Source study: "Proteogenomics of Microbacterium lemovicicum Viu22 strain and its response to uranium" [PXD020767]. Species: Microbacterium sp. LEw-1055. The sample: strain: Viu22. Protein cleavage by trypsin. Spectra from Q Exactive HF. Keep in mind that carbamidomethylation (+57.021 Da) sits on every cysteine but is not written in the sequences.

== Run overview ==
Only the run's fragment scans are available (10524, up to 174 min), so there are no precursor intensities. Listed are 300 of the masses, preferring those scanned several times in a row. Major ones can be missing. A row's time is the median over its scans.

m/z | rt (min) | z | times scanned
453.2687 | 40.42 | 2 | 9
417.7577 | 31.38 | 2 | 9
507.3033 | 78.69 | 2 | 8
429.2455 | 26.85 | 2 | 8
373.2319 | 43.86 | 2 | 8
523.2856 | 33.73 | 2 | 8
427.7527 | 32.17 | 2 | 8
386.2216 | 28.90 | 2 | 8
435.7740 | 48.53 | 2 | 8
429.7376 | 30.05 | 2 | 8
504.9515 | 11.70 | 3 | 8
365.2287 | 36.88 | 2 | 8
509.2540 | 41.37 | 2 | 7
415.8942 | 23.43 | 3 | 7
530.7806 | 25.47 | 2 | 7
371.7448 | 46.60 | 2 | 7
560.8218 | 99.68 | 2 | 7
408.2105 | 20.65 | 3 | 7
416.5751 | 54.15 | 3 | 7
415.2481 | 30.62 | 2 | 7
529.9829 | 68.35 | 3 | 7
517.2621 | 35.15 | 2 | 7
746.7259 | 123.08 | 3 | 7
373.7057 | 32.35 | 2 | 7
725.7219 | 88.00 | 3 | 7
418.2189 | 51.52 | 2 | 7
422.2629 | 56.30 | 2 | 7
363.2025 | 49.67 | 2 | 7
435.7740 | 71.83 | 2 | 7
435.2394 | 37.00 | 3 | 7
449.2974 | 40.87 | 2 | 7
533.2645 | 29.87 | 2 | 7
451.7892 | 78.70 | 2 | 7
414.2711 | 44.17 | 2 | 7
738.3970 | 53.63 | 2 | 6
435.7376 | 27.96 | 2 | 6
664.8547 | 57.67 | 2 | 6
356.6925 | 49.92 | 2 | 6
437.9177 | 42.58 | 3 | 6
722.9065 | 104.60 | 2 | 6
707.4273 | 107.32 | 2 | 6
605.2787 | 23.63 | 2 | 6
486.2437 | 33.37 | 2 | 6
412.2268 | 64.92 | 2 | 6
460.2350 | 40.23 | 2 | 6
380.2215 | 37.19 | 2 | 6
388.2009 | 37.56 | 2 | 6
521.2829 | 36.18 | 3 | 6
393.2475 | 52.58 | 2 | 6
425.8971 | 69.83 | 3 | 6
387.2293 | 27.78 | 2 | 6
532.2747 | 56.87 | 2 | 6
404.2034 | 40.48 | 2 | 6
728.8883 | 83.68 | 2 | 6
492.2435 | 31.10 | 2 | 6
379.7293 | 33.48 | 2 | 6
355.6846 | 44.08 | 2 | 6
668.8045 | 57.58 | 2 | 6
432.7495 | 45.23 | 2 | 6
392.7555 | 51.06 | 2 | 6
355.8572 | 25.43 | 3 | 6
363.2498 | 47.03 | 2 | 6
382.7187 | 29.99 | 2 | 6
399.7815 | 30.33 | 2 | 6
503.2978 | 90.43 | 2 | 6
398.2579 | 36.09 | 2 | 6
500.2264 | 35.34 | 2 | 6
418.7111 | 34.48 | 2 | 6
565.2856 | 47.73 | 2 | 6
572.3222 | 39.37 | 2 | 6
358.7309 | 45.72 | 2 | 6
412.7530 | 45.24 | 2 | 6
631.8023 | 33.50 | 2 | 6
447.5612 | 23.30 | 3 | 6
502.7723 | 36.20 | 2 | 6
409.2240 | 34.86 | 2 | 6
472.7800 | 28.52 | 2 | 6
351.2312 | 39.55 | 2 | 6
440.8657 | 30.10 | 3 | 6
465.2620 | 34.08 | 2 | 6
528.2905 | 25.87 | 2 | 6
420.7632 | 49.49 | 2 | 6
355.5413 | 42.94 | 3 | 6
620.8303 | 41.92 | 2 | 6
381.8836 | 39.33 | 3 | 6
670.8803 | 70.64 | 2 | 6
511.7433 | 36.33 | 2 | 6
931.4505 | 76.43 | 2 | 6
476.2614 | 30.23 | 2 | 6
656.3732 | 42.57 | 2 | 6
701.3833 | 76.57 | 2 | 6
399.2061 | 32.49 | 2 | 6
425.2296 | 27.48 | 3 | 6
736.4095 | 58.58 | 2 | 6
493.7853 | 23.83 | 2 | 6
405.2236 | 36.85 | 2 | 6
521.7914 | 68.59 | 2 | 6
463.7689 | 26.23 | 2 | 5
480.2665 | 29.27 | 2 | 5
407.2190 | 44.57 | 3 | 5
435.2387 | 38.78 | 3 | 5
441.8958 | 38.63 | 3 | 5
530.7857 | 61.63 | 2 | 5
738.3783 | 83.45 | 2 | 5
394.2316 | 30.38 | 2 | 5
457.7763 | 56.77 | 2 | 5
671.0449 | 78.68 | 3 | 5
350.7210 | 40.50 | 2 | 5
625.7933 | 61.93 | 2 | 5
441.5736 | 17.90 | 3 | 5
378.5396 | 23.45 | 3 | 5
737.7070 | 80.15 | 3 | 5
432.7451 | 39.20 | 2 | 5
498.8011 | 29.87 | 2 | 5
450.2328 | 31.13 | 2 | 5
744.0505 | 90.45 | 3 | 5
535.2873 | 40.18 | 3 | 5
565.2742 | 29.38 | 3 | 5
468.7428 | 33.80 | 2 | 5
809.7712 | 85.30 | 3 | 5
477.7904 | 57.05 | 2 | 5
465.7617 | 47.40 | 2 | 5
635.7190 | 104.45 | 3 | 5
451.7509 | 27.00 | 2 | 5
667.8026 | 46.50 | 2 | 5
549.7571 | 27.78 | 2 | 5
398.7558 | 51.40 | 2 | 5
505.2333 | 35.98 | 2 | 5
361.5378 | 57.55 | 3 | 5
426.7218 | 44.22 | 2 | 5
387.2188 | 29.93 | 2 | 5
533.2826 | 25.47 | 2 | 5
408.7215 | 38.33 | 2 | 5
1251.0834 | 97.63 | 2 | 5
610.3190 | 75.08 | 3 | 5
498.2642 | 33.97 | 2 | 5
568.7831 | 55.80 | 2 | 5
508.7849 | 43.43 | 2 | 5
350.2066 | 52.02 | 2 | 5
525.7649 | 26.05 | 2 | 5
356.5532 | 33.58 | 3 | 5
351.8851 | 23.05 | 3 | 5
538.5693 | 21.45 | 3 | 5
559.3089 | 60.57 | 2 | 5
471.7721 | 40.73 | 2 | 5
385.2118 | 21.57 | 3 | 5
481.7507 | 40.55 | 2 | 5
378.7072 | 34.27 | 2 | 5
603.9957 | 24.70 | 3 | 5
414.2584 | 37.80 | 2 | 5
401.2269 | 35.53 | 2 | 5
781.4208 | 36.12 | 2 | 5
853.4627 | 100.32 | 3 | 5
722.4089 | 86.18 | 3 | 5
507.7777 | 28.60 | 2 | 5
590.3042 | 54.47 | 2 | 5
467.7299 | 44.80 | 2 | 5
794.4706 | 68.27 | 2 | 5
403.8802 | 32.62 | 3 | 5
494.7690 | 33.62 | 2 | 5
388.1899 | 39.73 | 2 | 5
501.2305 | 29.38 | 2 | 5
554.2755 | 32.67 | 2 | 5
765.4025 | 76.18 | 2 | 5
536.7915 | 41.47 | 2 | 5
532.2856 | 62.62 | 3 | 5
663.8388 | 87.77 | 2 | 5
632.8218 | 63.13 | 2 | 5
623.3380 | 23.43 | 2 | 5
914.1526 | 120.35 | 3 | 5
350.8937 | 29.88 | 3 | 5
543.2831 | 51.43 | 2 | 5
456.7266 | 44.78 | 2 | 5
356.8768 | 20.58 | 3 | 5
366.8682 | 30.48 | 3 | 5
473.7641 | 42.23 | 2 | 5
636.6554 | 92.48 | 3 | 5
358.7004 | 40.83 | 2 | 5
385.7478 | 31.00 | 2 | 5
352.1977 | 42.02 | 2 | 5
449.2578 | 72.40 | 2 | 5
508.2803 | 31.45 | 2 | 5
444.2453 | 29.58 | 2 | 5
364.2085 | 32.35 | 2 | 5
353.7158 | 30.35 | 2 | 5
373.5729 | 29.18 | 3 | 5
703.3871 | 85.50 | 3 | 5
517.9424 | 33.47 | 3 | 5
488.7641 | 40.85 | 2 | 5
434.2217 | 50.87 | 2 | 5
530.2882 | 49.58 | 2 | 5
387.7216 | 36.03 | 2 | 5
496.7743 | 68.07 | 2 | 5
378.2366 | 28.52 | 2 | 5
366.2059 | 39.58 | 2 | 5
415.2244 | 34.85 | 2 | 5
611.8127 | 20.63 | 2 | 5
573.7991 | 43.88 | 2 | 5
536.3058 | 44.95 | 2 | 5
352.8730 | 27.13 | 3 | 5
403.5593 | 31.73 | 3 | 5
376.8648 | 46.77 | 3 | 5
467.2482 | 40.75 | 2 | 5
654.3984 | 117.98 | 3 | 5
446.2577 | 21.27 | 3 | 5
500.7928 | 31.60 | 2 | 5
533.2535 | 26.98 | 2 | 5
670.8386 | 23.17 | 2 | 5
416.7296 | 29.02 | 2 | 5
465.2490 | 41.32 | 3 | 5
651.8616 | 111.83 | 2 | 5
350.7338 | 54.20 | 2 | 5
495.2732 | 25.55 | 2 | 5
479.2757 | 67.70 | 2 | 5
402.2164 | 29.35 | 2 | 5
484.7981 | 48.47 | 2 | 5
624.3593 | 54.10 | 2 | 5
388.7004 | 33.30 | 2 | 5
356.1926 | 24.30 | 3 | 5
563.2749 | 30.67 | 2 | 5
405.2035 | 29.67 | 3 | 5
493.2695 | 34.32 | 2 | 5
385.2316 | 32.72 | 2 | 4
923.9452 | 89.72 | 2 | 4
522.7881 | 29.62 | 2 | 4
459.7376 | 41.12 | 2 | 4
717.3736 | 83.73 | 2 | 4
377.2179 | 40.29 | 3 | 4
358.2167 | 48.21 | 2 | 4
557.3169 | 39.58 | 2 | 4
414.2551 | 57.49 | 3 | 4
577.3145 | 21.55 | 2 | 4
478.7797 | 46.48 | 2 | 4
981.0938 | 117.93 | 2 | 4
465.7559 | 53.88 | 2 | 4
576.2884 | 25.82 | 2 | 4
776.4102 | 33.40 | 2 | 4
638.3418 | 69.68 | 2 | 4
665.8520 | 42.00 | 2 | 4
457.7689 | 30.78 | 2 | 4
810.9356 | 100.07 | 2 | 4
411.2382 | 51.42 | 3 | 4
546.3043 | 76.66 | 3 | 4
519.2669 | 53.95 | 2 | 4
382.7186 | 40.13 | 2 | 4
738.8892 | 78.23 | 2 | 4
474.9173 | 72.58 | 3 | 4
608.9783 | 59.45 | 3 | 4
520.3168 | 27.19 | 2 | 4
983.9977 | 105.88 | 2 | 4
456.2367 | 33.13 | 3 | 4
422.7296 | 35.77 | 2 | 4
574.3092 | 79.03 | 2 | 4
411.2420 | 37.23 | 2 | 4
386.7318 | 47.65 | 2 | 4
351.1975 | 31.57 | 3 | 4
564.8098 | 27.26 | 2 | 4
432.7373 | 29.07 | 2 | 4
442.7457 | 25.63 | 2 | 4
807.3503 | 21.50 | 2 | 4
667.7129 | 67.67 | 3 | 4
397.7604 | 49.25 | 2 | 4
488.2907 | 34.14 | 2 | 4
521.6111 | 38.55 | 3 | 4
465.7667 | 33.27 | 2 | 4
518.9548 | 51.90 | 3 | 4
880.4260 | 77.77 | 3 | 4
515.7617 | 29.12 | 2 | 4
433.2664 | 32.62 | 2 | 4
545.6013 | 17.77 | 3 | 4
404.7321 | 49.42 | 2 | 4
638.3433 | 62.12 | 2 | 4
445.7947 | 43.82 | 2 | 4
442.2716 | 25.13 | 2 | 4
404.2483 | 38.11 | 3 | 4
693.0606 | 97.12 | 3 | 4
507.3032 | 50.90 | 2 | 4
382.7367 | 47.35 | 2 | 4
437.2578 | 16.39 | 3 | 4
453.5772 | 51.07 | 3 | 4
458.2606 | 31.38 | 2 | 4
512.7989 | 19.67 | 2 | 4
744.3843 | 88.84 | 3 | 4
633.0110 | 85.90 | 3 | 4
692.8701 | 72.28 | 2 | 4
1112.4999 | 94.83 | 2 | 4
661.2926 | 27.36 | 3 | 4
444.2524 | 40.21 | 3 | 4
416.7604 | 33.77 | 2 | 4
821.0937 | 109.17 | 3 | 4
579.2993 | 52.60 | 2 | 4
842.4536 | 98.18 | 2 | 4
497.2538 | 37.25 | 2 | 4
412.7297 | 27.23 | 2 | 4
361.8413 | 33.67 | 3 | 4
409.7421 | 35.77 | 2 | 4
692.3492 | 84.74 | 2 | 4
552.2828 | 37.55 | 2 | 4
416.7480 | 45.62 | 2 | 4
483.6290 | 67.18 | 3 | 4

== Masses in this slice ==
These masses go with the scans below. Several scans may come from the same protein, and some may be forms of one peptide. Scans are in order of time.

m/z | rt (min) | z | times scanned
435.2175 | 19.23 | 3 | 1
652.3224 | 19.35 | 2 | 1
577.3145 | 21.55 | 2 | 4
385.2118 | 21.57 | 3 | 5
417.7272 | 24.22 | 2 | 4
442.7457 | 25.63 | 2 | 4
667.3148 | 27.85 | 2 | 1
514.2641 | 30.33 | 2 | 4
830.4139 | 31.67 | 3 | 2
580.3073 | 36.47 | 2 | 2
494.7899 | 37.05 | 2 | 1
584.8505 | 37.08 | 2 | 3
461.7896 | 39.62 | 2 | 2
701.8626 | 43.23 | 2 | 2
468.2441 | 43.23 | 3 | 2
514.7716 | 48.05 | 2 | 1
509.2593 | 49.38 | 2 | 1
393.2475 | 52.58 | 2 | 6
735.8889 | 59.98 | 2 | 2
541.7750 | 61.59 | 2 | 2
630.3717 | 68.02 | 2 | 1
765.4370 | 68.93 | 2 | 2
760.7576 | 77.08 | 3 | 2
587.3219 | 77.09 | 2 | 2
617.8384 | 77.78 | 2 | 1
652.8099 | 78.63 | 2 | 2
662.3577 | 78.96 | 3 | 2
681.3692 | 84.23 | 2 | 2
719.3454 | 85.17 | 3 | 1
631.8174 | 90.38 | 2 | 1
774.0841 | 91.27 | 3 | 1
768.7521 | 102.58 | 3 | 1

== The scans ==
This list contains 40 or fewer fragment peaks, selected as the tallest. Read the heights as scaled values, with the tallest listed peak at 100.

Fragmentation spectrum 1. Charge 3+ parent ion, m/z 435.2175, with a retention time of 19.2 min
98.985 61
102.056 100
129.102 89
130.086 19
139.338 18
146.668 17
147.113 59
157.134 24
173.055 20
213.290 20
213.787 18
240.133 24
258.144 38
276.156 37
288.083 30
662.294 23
Candidates:
* KALEEADGDVEK	very likely, 90%
Annotation: immonium E at 102.056 | y1-H2O at 129.102 | y1 at 147.113 | y2-H2O at 258.144 | y2 at 276.156 | int(DGD) at 288.083 | y6 at 662.294 | y1-NH3 at 130.086

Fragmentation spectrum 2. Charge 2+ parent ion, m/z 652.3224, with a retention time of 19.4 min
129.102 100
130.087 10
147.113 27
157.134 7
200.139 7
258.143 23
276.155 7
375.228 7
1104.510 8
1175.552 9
Candidates:
* KALEEADGDVEK	very likely, 90%
Annotation: y1-H2O at 129.102 | y1 at 147.113 | y2-H2O at 258.143 | y1-NH3 at 130.087 | y11 at 1175.552 | y10 at 1104.510 | y2 at 276.155 | b2 at 200.139 | y3 at 375.228

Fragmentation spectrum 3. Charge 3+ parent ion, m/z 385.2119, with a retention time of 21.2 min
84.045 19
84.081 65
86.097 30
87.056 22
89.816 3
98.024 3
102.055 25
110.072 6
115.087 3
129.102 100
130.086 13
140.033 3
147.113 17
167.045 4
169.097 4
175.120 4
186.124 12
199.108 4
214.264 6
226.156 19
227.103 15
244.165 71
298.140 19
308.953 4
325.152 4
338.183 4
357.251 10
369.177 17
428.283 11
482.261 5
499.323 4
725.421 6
Candidates:
* NEGKPEAALPK	near certain, 99%
Annotation: y1-H2O at 129.102 | y2 at 244.165 | immonium K-NH3 at 84.081 | immonium L/I at 86.097 | immonium E at 102.055 | a1 at 87.056 | immonium E-H2O at 84.045 | y2-H2O at 226.156 | int(PEA) at 298.140 | y1 at 147.113 | int(PEAA) at 369.177 | y1-NH3 at 130.086 | y4 at 428.283 | y3 at 357.251 | y7 at 725.421 | int(PEAAL) at 482.261 | y5 at 499.323

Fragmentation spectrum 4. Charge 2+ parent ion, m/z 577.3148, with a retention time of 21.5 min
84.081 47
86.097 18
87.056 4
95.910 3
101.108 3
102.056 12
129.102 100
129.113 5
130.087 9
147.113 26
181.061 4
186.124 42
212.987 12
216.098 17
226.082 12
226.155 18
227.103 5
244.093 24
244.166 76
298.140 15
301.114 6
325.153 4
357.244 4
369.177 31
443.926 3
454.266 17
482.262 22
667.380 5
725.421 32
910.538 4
The same neutral mass as scan 3, in a different charge state and at about the same time. The peaks in common include scan 3's y1, y2 and y7.
Candidates:
* NEGKPEAALPK	near certain, 99%
Annotation: y1-H2O at 129.102 | y2 at 244.166 | immonium K-NH3 at 84.081 | y7 at 725.421 | int(PEAA) at 369.177 | y1 at 147.113 | b2 at 244.093 | int(PEAAL) at 482.262 | y2-H2O at 226.155 | immonium L/I at 86.097 | a2 at 216.098 | int(PEA) at 298.140 | b2-H2O at 226.082 | immonium E at 102.056 | y1-NH3 at 130.087 | b3 at 301.114 | a1 at 87.056 | y9 at 910.538 | immonium K at 101.108

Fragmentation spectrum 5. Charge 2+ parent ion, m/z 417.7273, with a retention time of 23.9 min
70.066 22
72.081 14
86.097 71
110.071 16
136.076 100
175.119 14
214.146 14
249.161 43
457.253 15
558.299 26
Candidates:
* YITPNAR	near certain, 99%
Annotation: immonium Y at 136.076 | immonium L/I at 86.097 | a2 at 249.161 | y5 at 558.299 | immonium P at 70.066 | y4 at 457.253 | y1 at 175.119

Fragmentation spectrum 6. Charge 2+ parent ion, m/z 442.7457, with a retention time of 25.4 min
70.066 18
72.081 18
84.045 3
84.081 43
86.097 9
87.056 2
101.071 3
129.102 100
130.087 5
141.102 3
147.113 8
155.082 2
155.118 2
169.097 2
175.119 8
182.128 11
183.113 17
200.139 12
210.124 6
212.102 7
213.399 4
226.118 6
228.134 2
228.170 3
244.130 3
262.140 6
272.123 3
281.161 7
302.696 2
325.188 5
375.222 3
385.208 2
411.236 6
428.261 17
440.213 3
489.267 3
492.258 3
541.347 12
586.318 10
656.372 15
Candidates:
* QVAPNLDK	near certain, 99%
Annotation: y1-H2O at 129.102 | immonium K-NH3 at 84.081 | immonium P at 70.066 | immonium V at 72.081 | a2 at 200.139 | y5 at 586.318 | immonium L/I at 86.097 | y1 at 147.113 | b3-H2O at 281.161 | y2 at 262.140 | b2-H2O at 210.124 | int(PNL) at 325.188 | y1-NH3 at 130.087 | immonium Q-NH3 at 84.045 | int(PNLD) at 440.213 | b5-H2O at 492.258 | y2-H2O at 244.130 | a1 at 101.071 | y4 at 489.267 | y3 at 375.222 | b2 at 228.134 | immonium N at 87.056

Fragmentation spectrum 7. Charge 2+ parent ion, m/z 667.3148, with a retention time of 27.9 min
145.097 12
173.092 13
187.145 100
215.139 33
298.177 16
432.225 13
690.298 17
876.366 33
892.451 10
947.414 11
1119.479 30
Candidates:
* TLTAAGEEEGAER	very likely, 90%
Annotation: a2 at 187.145 | y8 at 876.366 | b2 at 215.139 | y11 at 1119.479 | y6 at 690.298 | b3-H2O at 298.177 | y4 at 432.225 | int(TA) at 173.092 | int(TA-CO) at 145.097 | y9 at 947.414

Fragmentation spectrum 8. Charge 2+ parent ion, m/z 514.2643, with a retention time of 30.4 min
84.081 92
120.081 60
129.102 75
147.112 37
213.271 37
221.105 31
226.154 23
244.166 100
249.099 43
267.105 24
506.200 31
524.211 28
Candidates:
* EHEQIFPK	near certain, 99%
Annotation: y2 at 244.166 | immonium K-NH3 at 84.081 | y1-H2O at 129.102 | immonium F at 120.081 | b2-H2O at 249.099 | y1 at 147.112 | b4-H2O at 506.200 | b4 at 524.211 | b2 at 267.105 | y2-H2O at 226.154

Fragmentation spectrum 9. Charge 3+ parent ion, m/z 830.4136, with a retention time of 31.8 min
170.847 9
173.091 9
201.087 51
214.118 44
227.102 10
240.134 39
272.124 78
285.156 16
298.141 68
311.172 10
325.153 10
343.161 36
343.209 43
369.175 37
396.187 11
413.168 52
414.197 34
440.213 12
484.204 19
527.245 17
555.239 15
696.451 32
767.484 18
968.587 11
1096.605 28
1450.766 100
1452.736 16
Candidates:
* AAAEAAPAEDAAPAADEAEAPKKPAR	very likely, 90%
Annotation: y14 at 1450.766 | int(AAE) at 272.124 | int(PAE) at 298.141 | int(PAED) at 413.168 | int(AE) at 201.087 | b3 at 214.118 | y3 at 343.209 | int(AAP) at 240.134 | int(EAAP) at 369.175 | b4 at 343.161 | b5 at 414.197 | y6 at 696.451 | y10 at 1096.605 | int(PAEDA) at 484.204 | y7 at 767.484 | int(PAEDAA) at 555.239 | b5-H2O at 396.187 | int(AAPA) at 311.172 | b4-H2O at 325.153 | int(AE-CO) at 173.091

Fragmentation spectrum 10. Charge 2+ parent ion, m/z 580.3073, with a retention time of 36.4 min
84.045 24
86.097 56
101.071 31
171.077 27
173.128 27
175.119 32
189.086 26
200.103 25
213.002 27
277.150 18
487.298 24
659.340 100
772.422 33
Candidates:
* STAQIGDAVAAR	very likely, 90%
Annotation: y7 at 659.340 | immonium L/I at 86.097 | y8 at 772.422 | y1 at 175.119 | immonium Q at 101.071 | b2-H2O at 171.077 | b2 at 189.086 | int(AQ) at 200.103 | y5 at 487.298 | immonium Q-NH3 at 84.045

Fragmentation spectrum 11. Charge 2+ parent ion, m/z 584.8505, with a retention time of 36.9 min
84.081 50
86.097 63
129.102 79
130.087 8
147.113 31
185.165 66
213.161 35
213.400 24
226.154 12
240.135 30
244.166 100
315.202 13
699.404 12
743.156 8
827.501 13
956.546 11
Candidates:
* LVEKAEALAPK	near certain, 99%
Annotation: y2 at 244.166 | y1-H2O at 129.102 | a2 at 185.165 | immonium L/I at 86.097 | immonium K-NH3 at 84.081 | b2 at 213.161 | y1 at 147.113 | y8 at 827.501 | y3 at 315.202 | y7 at 699.404 | y2-H2O at 226.154 | y9 at 956.546 | y1-NH3 at 130.087

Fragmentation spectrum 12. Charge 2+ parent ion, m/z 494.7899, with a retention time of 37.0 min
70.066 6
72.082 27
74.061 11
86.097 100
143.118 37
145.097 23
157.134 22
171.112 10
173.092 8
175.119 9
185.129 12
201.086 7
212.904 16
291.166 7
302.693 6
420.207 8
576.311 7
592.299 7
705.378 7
Candidates:
* AVILTAEGSK	very likely, 95%
Annotation: immonium L/I at 86.097 | a2 at 143.118 | immonium V at 72.082 | int(TA-CO) at 145.097 | immonium T at 74.061 | b2 at 171.112 | int(TA) at 173.092 | y4 at 420.207 | int(AE) at 201.086 | y6 at 592.299 | y7 at 705.378 | y3 at 291.166

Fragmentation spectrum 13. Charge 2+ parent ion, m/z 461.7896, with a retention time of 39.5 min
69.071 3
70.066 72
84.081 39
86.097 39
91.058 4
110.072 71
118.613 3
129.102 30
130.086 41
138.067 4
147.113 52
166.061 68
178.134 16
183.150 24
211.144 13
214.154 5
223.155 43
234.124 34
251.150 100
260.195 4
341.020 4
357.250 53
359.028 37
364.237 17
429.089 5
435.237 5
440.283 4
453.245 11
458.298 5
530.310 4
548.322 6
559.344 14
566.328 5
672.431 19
Candidates:
* IHITTPIK	near certain, 99%
Annotation: b2 at 251.150 | immonium P at 70.066 | immonium H at 110.072 | y3 at 357.250 | y1 at 147.113 | a2 at 223.155 | y1-NH3 at 130.086 | immonium K-NH3 at 84.081 | immonium L/I at 86.097 | y1-H2O at 129.102 | int(PI-CO) at 183.150 | y6 at 672.431 | b3 at 364.237 | y5 at 559.344 | int(PI) at 211.144 | int(HITT) at 453.245 | b5-H2O at 548.322 | b5 at 566.328 | y4 at 458.298 | y4-H2O at 440.283 | y2 at 260.195

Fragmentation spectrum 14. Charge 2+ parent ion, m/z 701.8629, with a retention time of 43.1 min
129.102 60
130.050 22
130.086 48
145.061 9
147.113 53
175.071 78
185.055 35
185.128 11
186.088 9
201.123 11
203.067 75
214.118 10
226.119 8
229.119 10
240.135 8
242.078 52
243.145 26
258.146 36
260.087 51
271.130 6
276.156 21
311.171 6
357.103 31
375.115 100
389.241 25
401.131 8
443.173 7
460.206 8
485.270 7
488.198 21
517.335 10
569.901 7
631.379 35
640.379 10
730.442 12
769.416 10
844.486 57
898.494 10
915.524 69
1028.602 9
Candidates:
* DSGDLANVNKLEK	near certain, 99%
Annotation: b4 at 375.115 | a2 at 175.071 | b2 at 203.067 | y8 at 915.524 | y1-H2O at 129.102 | y7 at 844.486 | y1 at 147.113 | b3-H2O at 242.078 | b3 at 260.087 | y1-NH3 at 130.086 | y2-H2O at 258.146 | b2-H2O at 185.055 | y5 at 631.379 | b4-H2O at 357.103 | int(NK) at 243.145 | y3 at 389.241 | y2 at 276.156 | b5 at 488.198 | y6 at 730.442 | int(LA) at 185.128 | int(DL-CO) at 201.123 | int(NV) at 214.118 | int(DL) at 229.119 | y8-NH3 at 898.494 | y4 at 517.335 | int(AN) at 186.088 | y9 at 1028.602 | int(SG) at 145.061 | a5 at 460.206 | int(NKLE) at 485.270

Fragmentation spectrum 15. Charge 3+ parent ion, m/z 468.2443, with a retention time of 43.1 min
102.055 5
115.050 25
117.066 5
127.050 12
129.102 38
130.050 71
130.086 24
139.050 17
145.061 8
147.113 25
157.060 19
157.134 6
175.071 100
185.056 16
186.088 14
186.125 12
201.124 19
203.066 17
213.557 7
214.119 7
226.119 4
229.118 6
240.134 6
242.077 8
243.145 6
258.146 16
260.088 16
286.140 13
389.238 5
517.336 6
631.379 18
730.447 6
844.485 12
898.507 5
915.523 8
The same neutral mass as scan 14, at another charge and at about the same time. Shared peaks include that scan's b3, y1, y3, y4, y5, y6, y7 and y8.
Candidates:
* DSGDLANVNKLEK	near certain, 99%
Annotation: a2 at 175.071 | y1-H2O at 129.102 | y1 at 147.113 | y1-NH3 at 130.086 | int(DL-CO) at 201.124 | y5 at 631.379 | b2 at 203.066 | b3 at 260.088 | b2-H2O at 185.056 | y2-H2O at 258.146 | int(AN) at 186.088 | int(GDL) at 286.140 | int(SG-H2O) at 127.050 | int(NV-CO) at 186.125 | y7 at 844.485 | y8 at 915.523 | int(SG) at 145.061 | b3-H2O at 242.077 | int(NV) at 214.119 | int(DL) at 229.118 | y6 at 730.447 | int(NK) at 243.145 | y4 at 517.336 | int(SG-CO) at 117.066 | immonium E at 102.055 | y8-NH3 at 898.507 | y3 at 389.238

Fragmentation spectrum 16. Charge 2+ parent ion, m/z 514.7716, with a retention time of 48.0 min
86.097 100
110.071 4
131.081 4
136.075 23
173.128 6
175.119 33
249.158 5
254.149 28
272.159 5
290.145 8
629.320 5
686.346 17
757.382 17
Candidates:
* ASLAGLPEDR	near certain, 99%
Annotation: immonium L/I at 86.097 | y1 at 175.119 | b3-H2O at 254.149 | y7 at 757.382 | y6 at 686.346 | y2 at 290.145 | y5 at 629.320 | b3 at 272.159 | a2 at 131.081

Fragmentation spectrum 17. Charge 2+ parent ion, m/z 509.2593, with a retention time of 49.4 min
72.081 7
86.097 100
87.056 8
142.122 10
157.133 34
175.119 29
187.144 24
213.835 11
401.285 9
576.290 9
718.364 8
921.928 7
Candidates:
* ALDAAGASWR	very likely, 90%
Annotation: immonium L/I at 86.097 | a2 at 157.133 | y1 at 175.119 | y5 at 576.290 | y7 at 718.364

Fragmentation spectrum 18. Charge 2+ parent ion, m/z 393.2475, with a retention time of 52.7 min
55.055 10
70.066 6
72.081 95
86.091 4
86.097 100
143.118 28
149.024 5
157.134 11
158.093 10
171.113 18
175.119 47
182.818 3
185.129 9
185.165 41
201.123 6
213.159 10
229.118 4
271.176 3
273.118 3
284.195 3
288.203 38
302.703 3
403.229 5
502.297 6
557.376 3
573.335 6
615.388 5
Candidates:
* VIAVDLR	likely, 75%
* VLAVDLR	long shot, 10%
* VALVLDR	long shot, 10%
Annotation for the leading candidate: immonium L/I at 86.097 | immonium V at 72.081 | y1 at 175.119 | a2 at 185.165 | y2 at 288.203 | int(AV-CO) at 143.118 | int(AV) at 171.113 | int(IA-CO) at 157.134 | b2 at 213.159 | y1-NH3 at 158.093 | int(IA) at 185.129 | y4 at 502.297 | y5 at 573.335 | int(DL-CO) at 201.123 | y3 at 403.229 | int(DL) at 229.118 | b3 at 284.195 | y2-NH3 at 271.176

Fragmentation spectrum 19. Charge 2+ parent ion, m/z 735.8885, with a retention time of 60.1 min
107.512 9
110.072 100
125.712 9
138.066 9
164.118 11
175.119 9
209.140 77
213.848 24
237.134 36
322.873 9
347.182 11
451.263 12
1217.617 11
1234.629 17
Candidates:
* HVQQLVAEDYLR	very likely, 90%
Annotation: immonium H at 110.072 | a2 at 209.140 | b2 at 237.134 | y10 at 1234.629 | y3 at 451.263 | b3-H2O at 347.182 | y10-NH3 at 1217.617 | y1 at 175.119

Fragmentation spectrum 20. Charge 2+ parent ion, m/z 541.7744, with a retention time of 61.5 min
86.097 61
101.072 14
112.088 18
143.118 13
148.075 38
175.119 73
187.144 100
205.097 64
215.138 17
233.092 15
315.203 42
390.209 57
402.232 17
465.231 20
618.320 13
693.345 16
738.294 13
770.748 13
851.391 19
Candidates: no reliable match

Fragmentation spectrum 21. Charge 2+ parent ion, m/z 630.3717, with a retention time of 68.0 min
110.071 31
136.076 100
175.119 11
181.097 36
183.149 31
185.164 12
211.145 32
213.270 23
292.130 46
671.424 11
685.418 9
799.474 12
Candidates:
* YQIVAPIVTQK	toss-up, 60%
Annotation: immonium Y at 136.076 | b2 at 292.130 | int(PI) at 211.145 | int(PI-CO) at 183.149 | y6 at 685.418

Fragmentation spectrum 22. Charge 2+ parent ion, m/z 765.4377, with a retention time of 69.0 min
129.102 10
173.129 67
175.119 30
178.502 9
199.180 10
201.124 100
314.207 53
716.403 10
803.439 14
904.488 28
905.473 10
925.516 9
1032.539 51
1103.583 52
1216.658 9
Candidates:
* TVLIAGATSASGLAAAR	near certain, 99%
Annotation: b2 at 201.124 | a2 at 173.129 | b3 at 314.207 | y13 at 1103.583 | y12 at 1032.539 | y1 at 175.119 | y10 at 904.488 | y9 at 803.439 | y8 at 716.403 | y14 at 1216.658

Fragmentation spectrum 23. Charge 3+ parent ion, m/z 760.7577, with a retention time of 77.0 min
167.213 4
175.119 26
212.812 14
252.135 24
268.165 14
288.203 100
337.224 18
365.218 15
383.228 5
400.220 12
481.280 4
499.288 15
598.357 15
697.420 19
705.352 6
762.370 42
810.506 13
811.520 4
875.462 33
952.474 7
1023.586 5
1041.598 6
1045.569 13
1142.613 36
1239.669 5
Candidates:
* VGDKVVVISGSPPGIIGSTNDIR	near certain, 99%
Annotation: y2 at 288.203 | y7 at 762.370 | y11 at 1142.613 | y8 at 875.462 | y1 at 175.119 | int(PPG) at 252.135 | b7 at 697.420 | b6 at 598.357 | b5 at 499.288 | int(PPGI) at 365.218 | int(PGI) at 268.165 | y10 at 1045.569 | b8 at 810.506 | b4 at 400.220 | y6 at 705.352 | b11 at 1041.598 | y12 at 1239.669 | b11-H2O at 1023.586 | b5-H2O at 481.280

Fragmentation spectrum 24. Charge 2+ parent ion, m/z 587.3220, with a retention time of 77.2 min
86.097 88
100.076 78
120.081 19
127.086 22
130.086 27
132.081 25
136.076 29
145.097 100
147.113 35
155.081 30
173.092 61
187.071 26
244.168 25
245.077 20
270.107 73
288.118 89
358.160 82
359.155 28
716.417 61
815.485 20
Candidates:
* ATDAVIDELVK	near certain, 99%
Annotation: a2 at 145.097 | b3 at 288.118 | immonium L/I at 86.097 | int(IDE) at 358.160 | b3-H2O at 270.107 | y6 at 716.417 | b2 at 173.092 | y1 at 147.113 | b2-H2O at 155.081 | b4 at 359.155 | y1-NH3 at 130.086 | int(DA) at 187.071 | int(DE) at 245.077 | y7 at 815.485

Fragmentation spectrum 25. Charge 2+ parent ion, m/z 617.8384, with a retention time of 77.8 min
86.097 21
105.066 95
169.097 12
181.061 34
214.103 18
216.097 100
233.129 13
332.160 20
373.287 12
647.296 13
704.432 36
Candidates:
* SQISDPYALLK	very likely, 90%
Annotation: b2 at 216.097 | y6 at 704.432 | immonium L/I at 86.097 | int(PYA) at 332.160 | y3 at 373.287

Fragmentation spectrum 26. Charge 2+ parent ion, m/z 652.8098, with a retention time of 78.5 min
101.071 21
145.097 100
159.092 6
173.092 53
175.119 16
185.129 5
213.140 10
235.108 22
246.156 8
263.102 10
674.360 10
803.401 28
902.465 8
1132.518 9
Candidates:
* TADDVEEWIAR	near certain, 99%
Annotation: a2 at 145.097 | b2 at 173.092 | y6 at 803.401 | y1 at 175.119 | y5 at 674.360 | y9 at 1132.518 | y2 at 246.156 | y7 at 902.465 | immonium W at 159.092 | int(IA) at 185.129

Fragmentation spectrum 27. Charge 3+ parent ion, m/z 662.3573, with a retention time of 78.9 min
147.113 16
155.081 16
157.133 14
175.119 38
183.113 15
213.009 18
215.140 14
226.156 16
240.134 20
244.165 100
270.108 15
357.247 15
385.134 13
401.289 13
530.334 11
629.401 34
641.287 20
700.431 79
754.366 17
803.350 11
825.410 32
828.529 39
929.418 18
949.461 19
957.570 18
Candidates:
* KALEEADGDVEKAVEILR	very likely, 90%
Annotation: y6 at 700.431 | y7 at 828.529 | y1 at 175.119 | y5 at 629.401 | b9 at 929.418 | y8 at 957.570 | b2-NH3 at 183.113 | y3 at 401.289 | y4 at 530.334
Probable co-eluting peptide: TSTHVDLALPGDDAYALPK (3+), giving y1 at 147.113 | y2 at 244.165 | y3 at 357.247 | b6 at 641.287 | b8 at 825.410 | y9 at 949.461

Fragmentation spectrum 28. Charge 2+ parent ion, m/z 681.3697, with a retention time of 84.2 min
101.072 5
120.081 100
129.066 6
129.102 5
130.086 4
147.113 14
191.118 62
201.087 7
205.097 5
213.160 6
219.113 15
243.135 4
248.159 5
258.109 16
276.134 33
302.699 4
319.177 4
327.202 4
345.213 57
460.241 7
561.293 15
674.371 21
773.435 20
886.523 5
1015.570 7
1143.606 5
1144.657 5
Candidates:
* AFGAELVLTDPTK	near certain, 99%
Annotation: immonium F at 120.081 | a2 at 191.118 | y3 at 345.213 | b3 at 276.134 | y6 at 674.371 | y7 at 773.435 | int(GAE) at 258.109 | y5 at 561.293 | b2 at 219.113 | y1 at 147.113 | y9 at 1015.570 | int(AE) at 201.087 | y4 at 460.241 | int(LV) at 213.160 | int(GA) at 129.066 | y2 at 248.159 | y11 at 1143.606 | int(FG) at 205.097 | int(GA-CO) at 101.072 | y8 at 886.523 | y1-H2O at 129.102 | int(EL) at 243.135 | y3-H2O at 327.202 | y1-NH3 at 130.086

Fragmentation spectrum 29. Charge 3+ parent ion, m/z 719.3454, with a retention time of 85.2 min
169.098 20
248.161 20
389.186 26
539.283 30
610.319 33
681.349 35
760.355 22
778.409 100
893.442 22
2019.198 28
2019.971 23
Candidates:
* MKELEELNFEDPAASGFTK	very likely, 90%
Annotation: y8 at 778.409 | y6 at 610.319 | y5 at 539.283 | b3 at 389.186 | y9 at 893.442 | b6 at 760.355 | y2 at 248.161 | int(PA) at 169.098

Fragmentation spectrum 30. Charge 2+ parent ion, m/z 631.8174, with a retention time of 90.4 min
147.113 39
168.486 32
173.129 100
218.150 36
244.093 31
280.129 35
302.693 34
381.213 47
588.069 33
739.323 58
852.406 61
Candidates:
* (pyro)-QVSLLDQDYAK	near certain, 99%
Annotation: y7 at 852.406 | y6 at 739.323 | y3 at 381.213 | y1 at 147.113 | y2 at 218.150 | b3-H2O at 280.129 | int(DQ) at 244.093

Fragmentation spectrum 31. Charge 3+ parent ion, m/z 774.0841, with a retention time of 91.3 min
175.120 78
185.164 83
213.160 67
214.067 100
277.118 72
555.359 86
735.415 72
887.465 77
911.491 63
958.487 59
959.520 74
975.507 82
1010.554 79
Candidates:
* GITNLHVPSDVIVDASM(ox)PALVR	toss-up, 60%
Annotation: y5 at 555.359 | int(VI-CO) at 185.164 | y9 at 975.507 | y1 at 175.120 | y18-NH3++ at 959.520 | b7 at 735.415 | int(VI) at 213.160 | y17++ at 911.491 | b19-H2O++ at 958.487

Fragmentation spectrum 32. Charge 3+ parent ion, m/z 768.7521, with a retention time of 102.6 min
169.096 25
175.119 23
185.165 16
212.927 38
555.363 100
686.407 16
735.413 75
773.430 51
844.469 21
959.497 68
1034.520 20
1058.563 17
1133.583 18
Candidates:
* GITNLHVPSDVIVDASMPALVR	very likely, 90%
Annotation: y5 at 555.363 | b7 at 735.413 | y9 at 959.497 | y7 at 773.430 | int(PA) at 169.096 | y1 at 175.119 | y8 at 844.469 | b10 at 1034.520 | b11 at 1133.583 | y10 at 1058.563 | y6 at 686.407

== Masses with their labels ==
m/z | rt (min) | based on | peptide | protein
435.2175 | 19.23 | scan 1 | KALEEADGDVEK | tsf
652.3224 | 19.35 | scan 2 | KALEEADGDVEK | tsf
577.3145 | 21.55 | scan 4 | NEGKPEAALPK | tsf
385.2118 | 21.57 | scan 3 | NEGKPEAALPK | tsf
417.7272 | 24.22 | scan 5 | YITPNAR | ATP-dependent Clp protease proteolytic subunit (A0ACD4B9Y4)
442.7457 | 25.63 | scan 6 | QVAPNLDK | -
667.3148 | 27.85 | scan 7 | TLTAAGEEEGAER | -
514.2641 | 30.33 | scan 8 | EHEQIFPK | -
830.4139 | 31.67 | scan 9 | AAAEAAPAEDAAPAADEAEAPKKPAR | -
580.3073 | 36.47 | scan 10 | STAQIGDAVAAR | -
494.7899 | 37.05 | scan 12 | AVILTAEGSK | -
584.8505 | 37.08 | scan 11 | LVEKAEALAPK | -
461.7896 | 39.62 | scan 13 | IHITTPIK | -
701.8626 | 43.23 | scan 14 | DSGDLANVNKLEK | -
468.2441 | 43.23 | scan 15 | DSGDLANVNKLEK | -
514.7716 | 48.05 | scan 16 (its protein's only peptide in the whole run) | ASLAGLPEDR | dTDP-glucose 4,6-dehydratase (A0A147EVQ8) (rests on one peptide)
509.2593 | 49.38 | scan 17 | ALDAAGASWR | -
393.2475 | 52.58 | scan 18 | VIAVDLR (I or L uncertain) | Alpha/beta hydrolase (A0A4Y3QM22)
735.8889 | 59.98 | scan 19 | HVQQLVAEDYLR | a variant or close relative of Isocitrate dehydrogenase [NADP] (A0A147EVQ0)
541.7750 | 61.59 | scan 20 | unassigned | -
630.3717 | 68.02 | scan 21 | YQIVAPIVTQK (uncertain) | -
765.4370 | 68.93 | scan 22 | TVLIAGATSASGLAAAR | -
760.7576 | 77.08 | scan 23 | VGDKVVVISGSPPGIIGSTNDIR | -
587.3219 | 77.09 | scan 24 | ATDAVIDELVK | -
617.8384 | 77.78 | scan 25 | SQISDPYALLK | -
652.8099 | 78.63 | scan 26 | TADDVEEWIAR | -
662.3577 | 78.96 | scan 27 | KALEEADGDVEKAVEILR | tsf
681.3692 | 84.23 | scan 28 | AFGAELVLTDPTK | Cysteine synthase (A0A147F5J4)
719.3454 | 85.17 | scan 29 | MKELEELNFEDPAASGFTK | -
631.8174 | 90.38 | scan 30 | (pyro)-QVSLLDQDYAK | tsf
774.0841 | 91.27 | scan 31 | GITNLHVPSDVIVDASM(ox)PALVR (uncertain) | Isocitrate dehydrogenase [NADP] (A0A147EVQ0), if the peptide is right
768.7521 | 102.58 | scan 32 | GITNLHVPSDVIVDASMPALVR | Isocitrate dehydrogenase [NADP] (A0A147EVQ0)

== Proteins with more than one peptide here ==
- Scans 1, 2, 3, 4, 27 and 30: 4 peptides of Elongation factor Ts (tsf, A0A4Y3QPW3, Microbacterium testaceum). These scans cover residues 25-42, 216-226 and 238-248 of its 275 residues.
- Scans 19 and 32: 2 peptides of Isocitrate dehydrogenase [NADP] (NS220_11860, A0A147EVQ0, Microbacterium testaceum) or of its close relatives. Scan 31 may belong here too.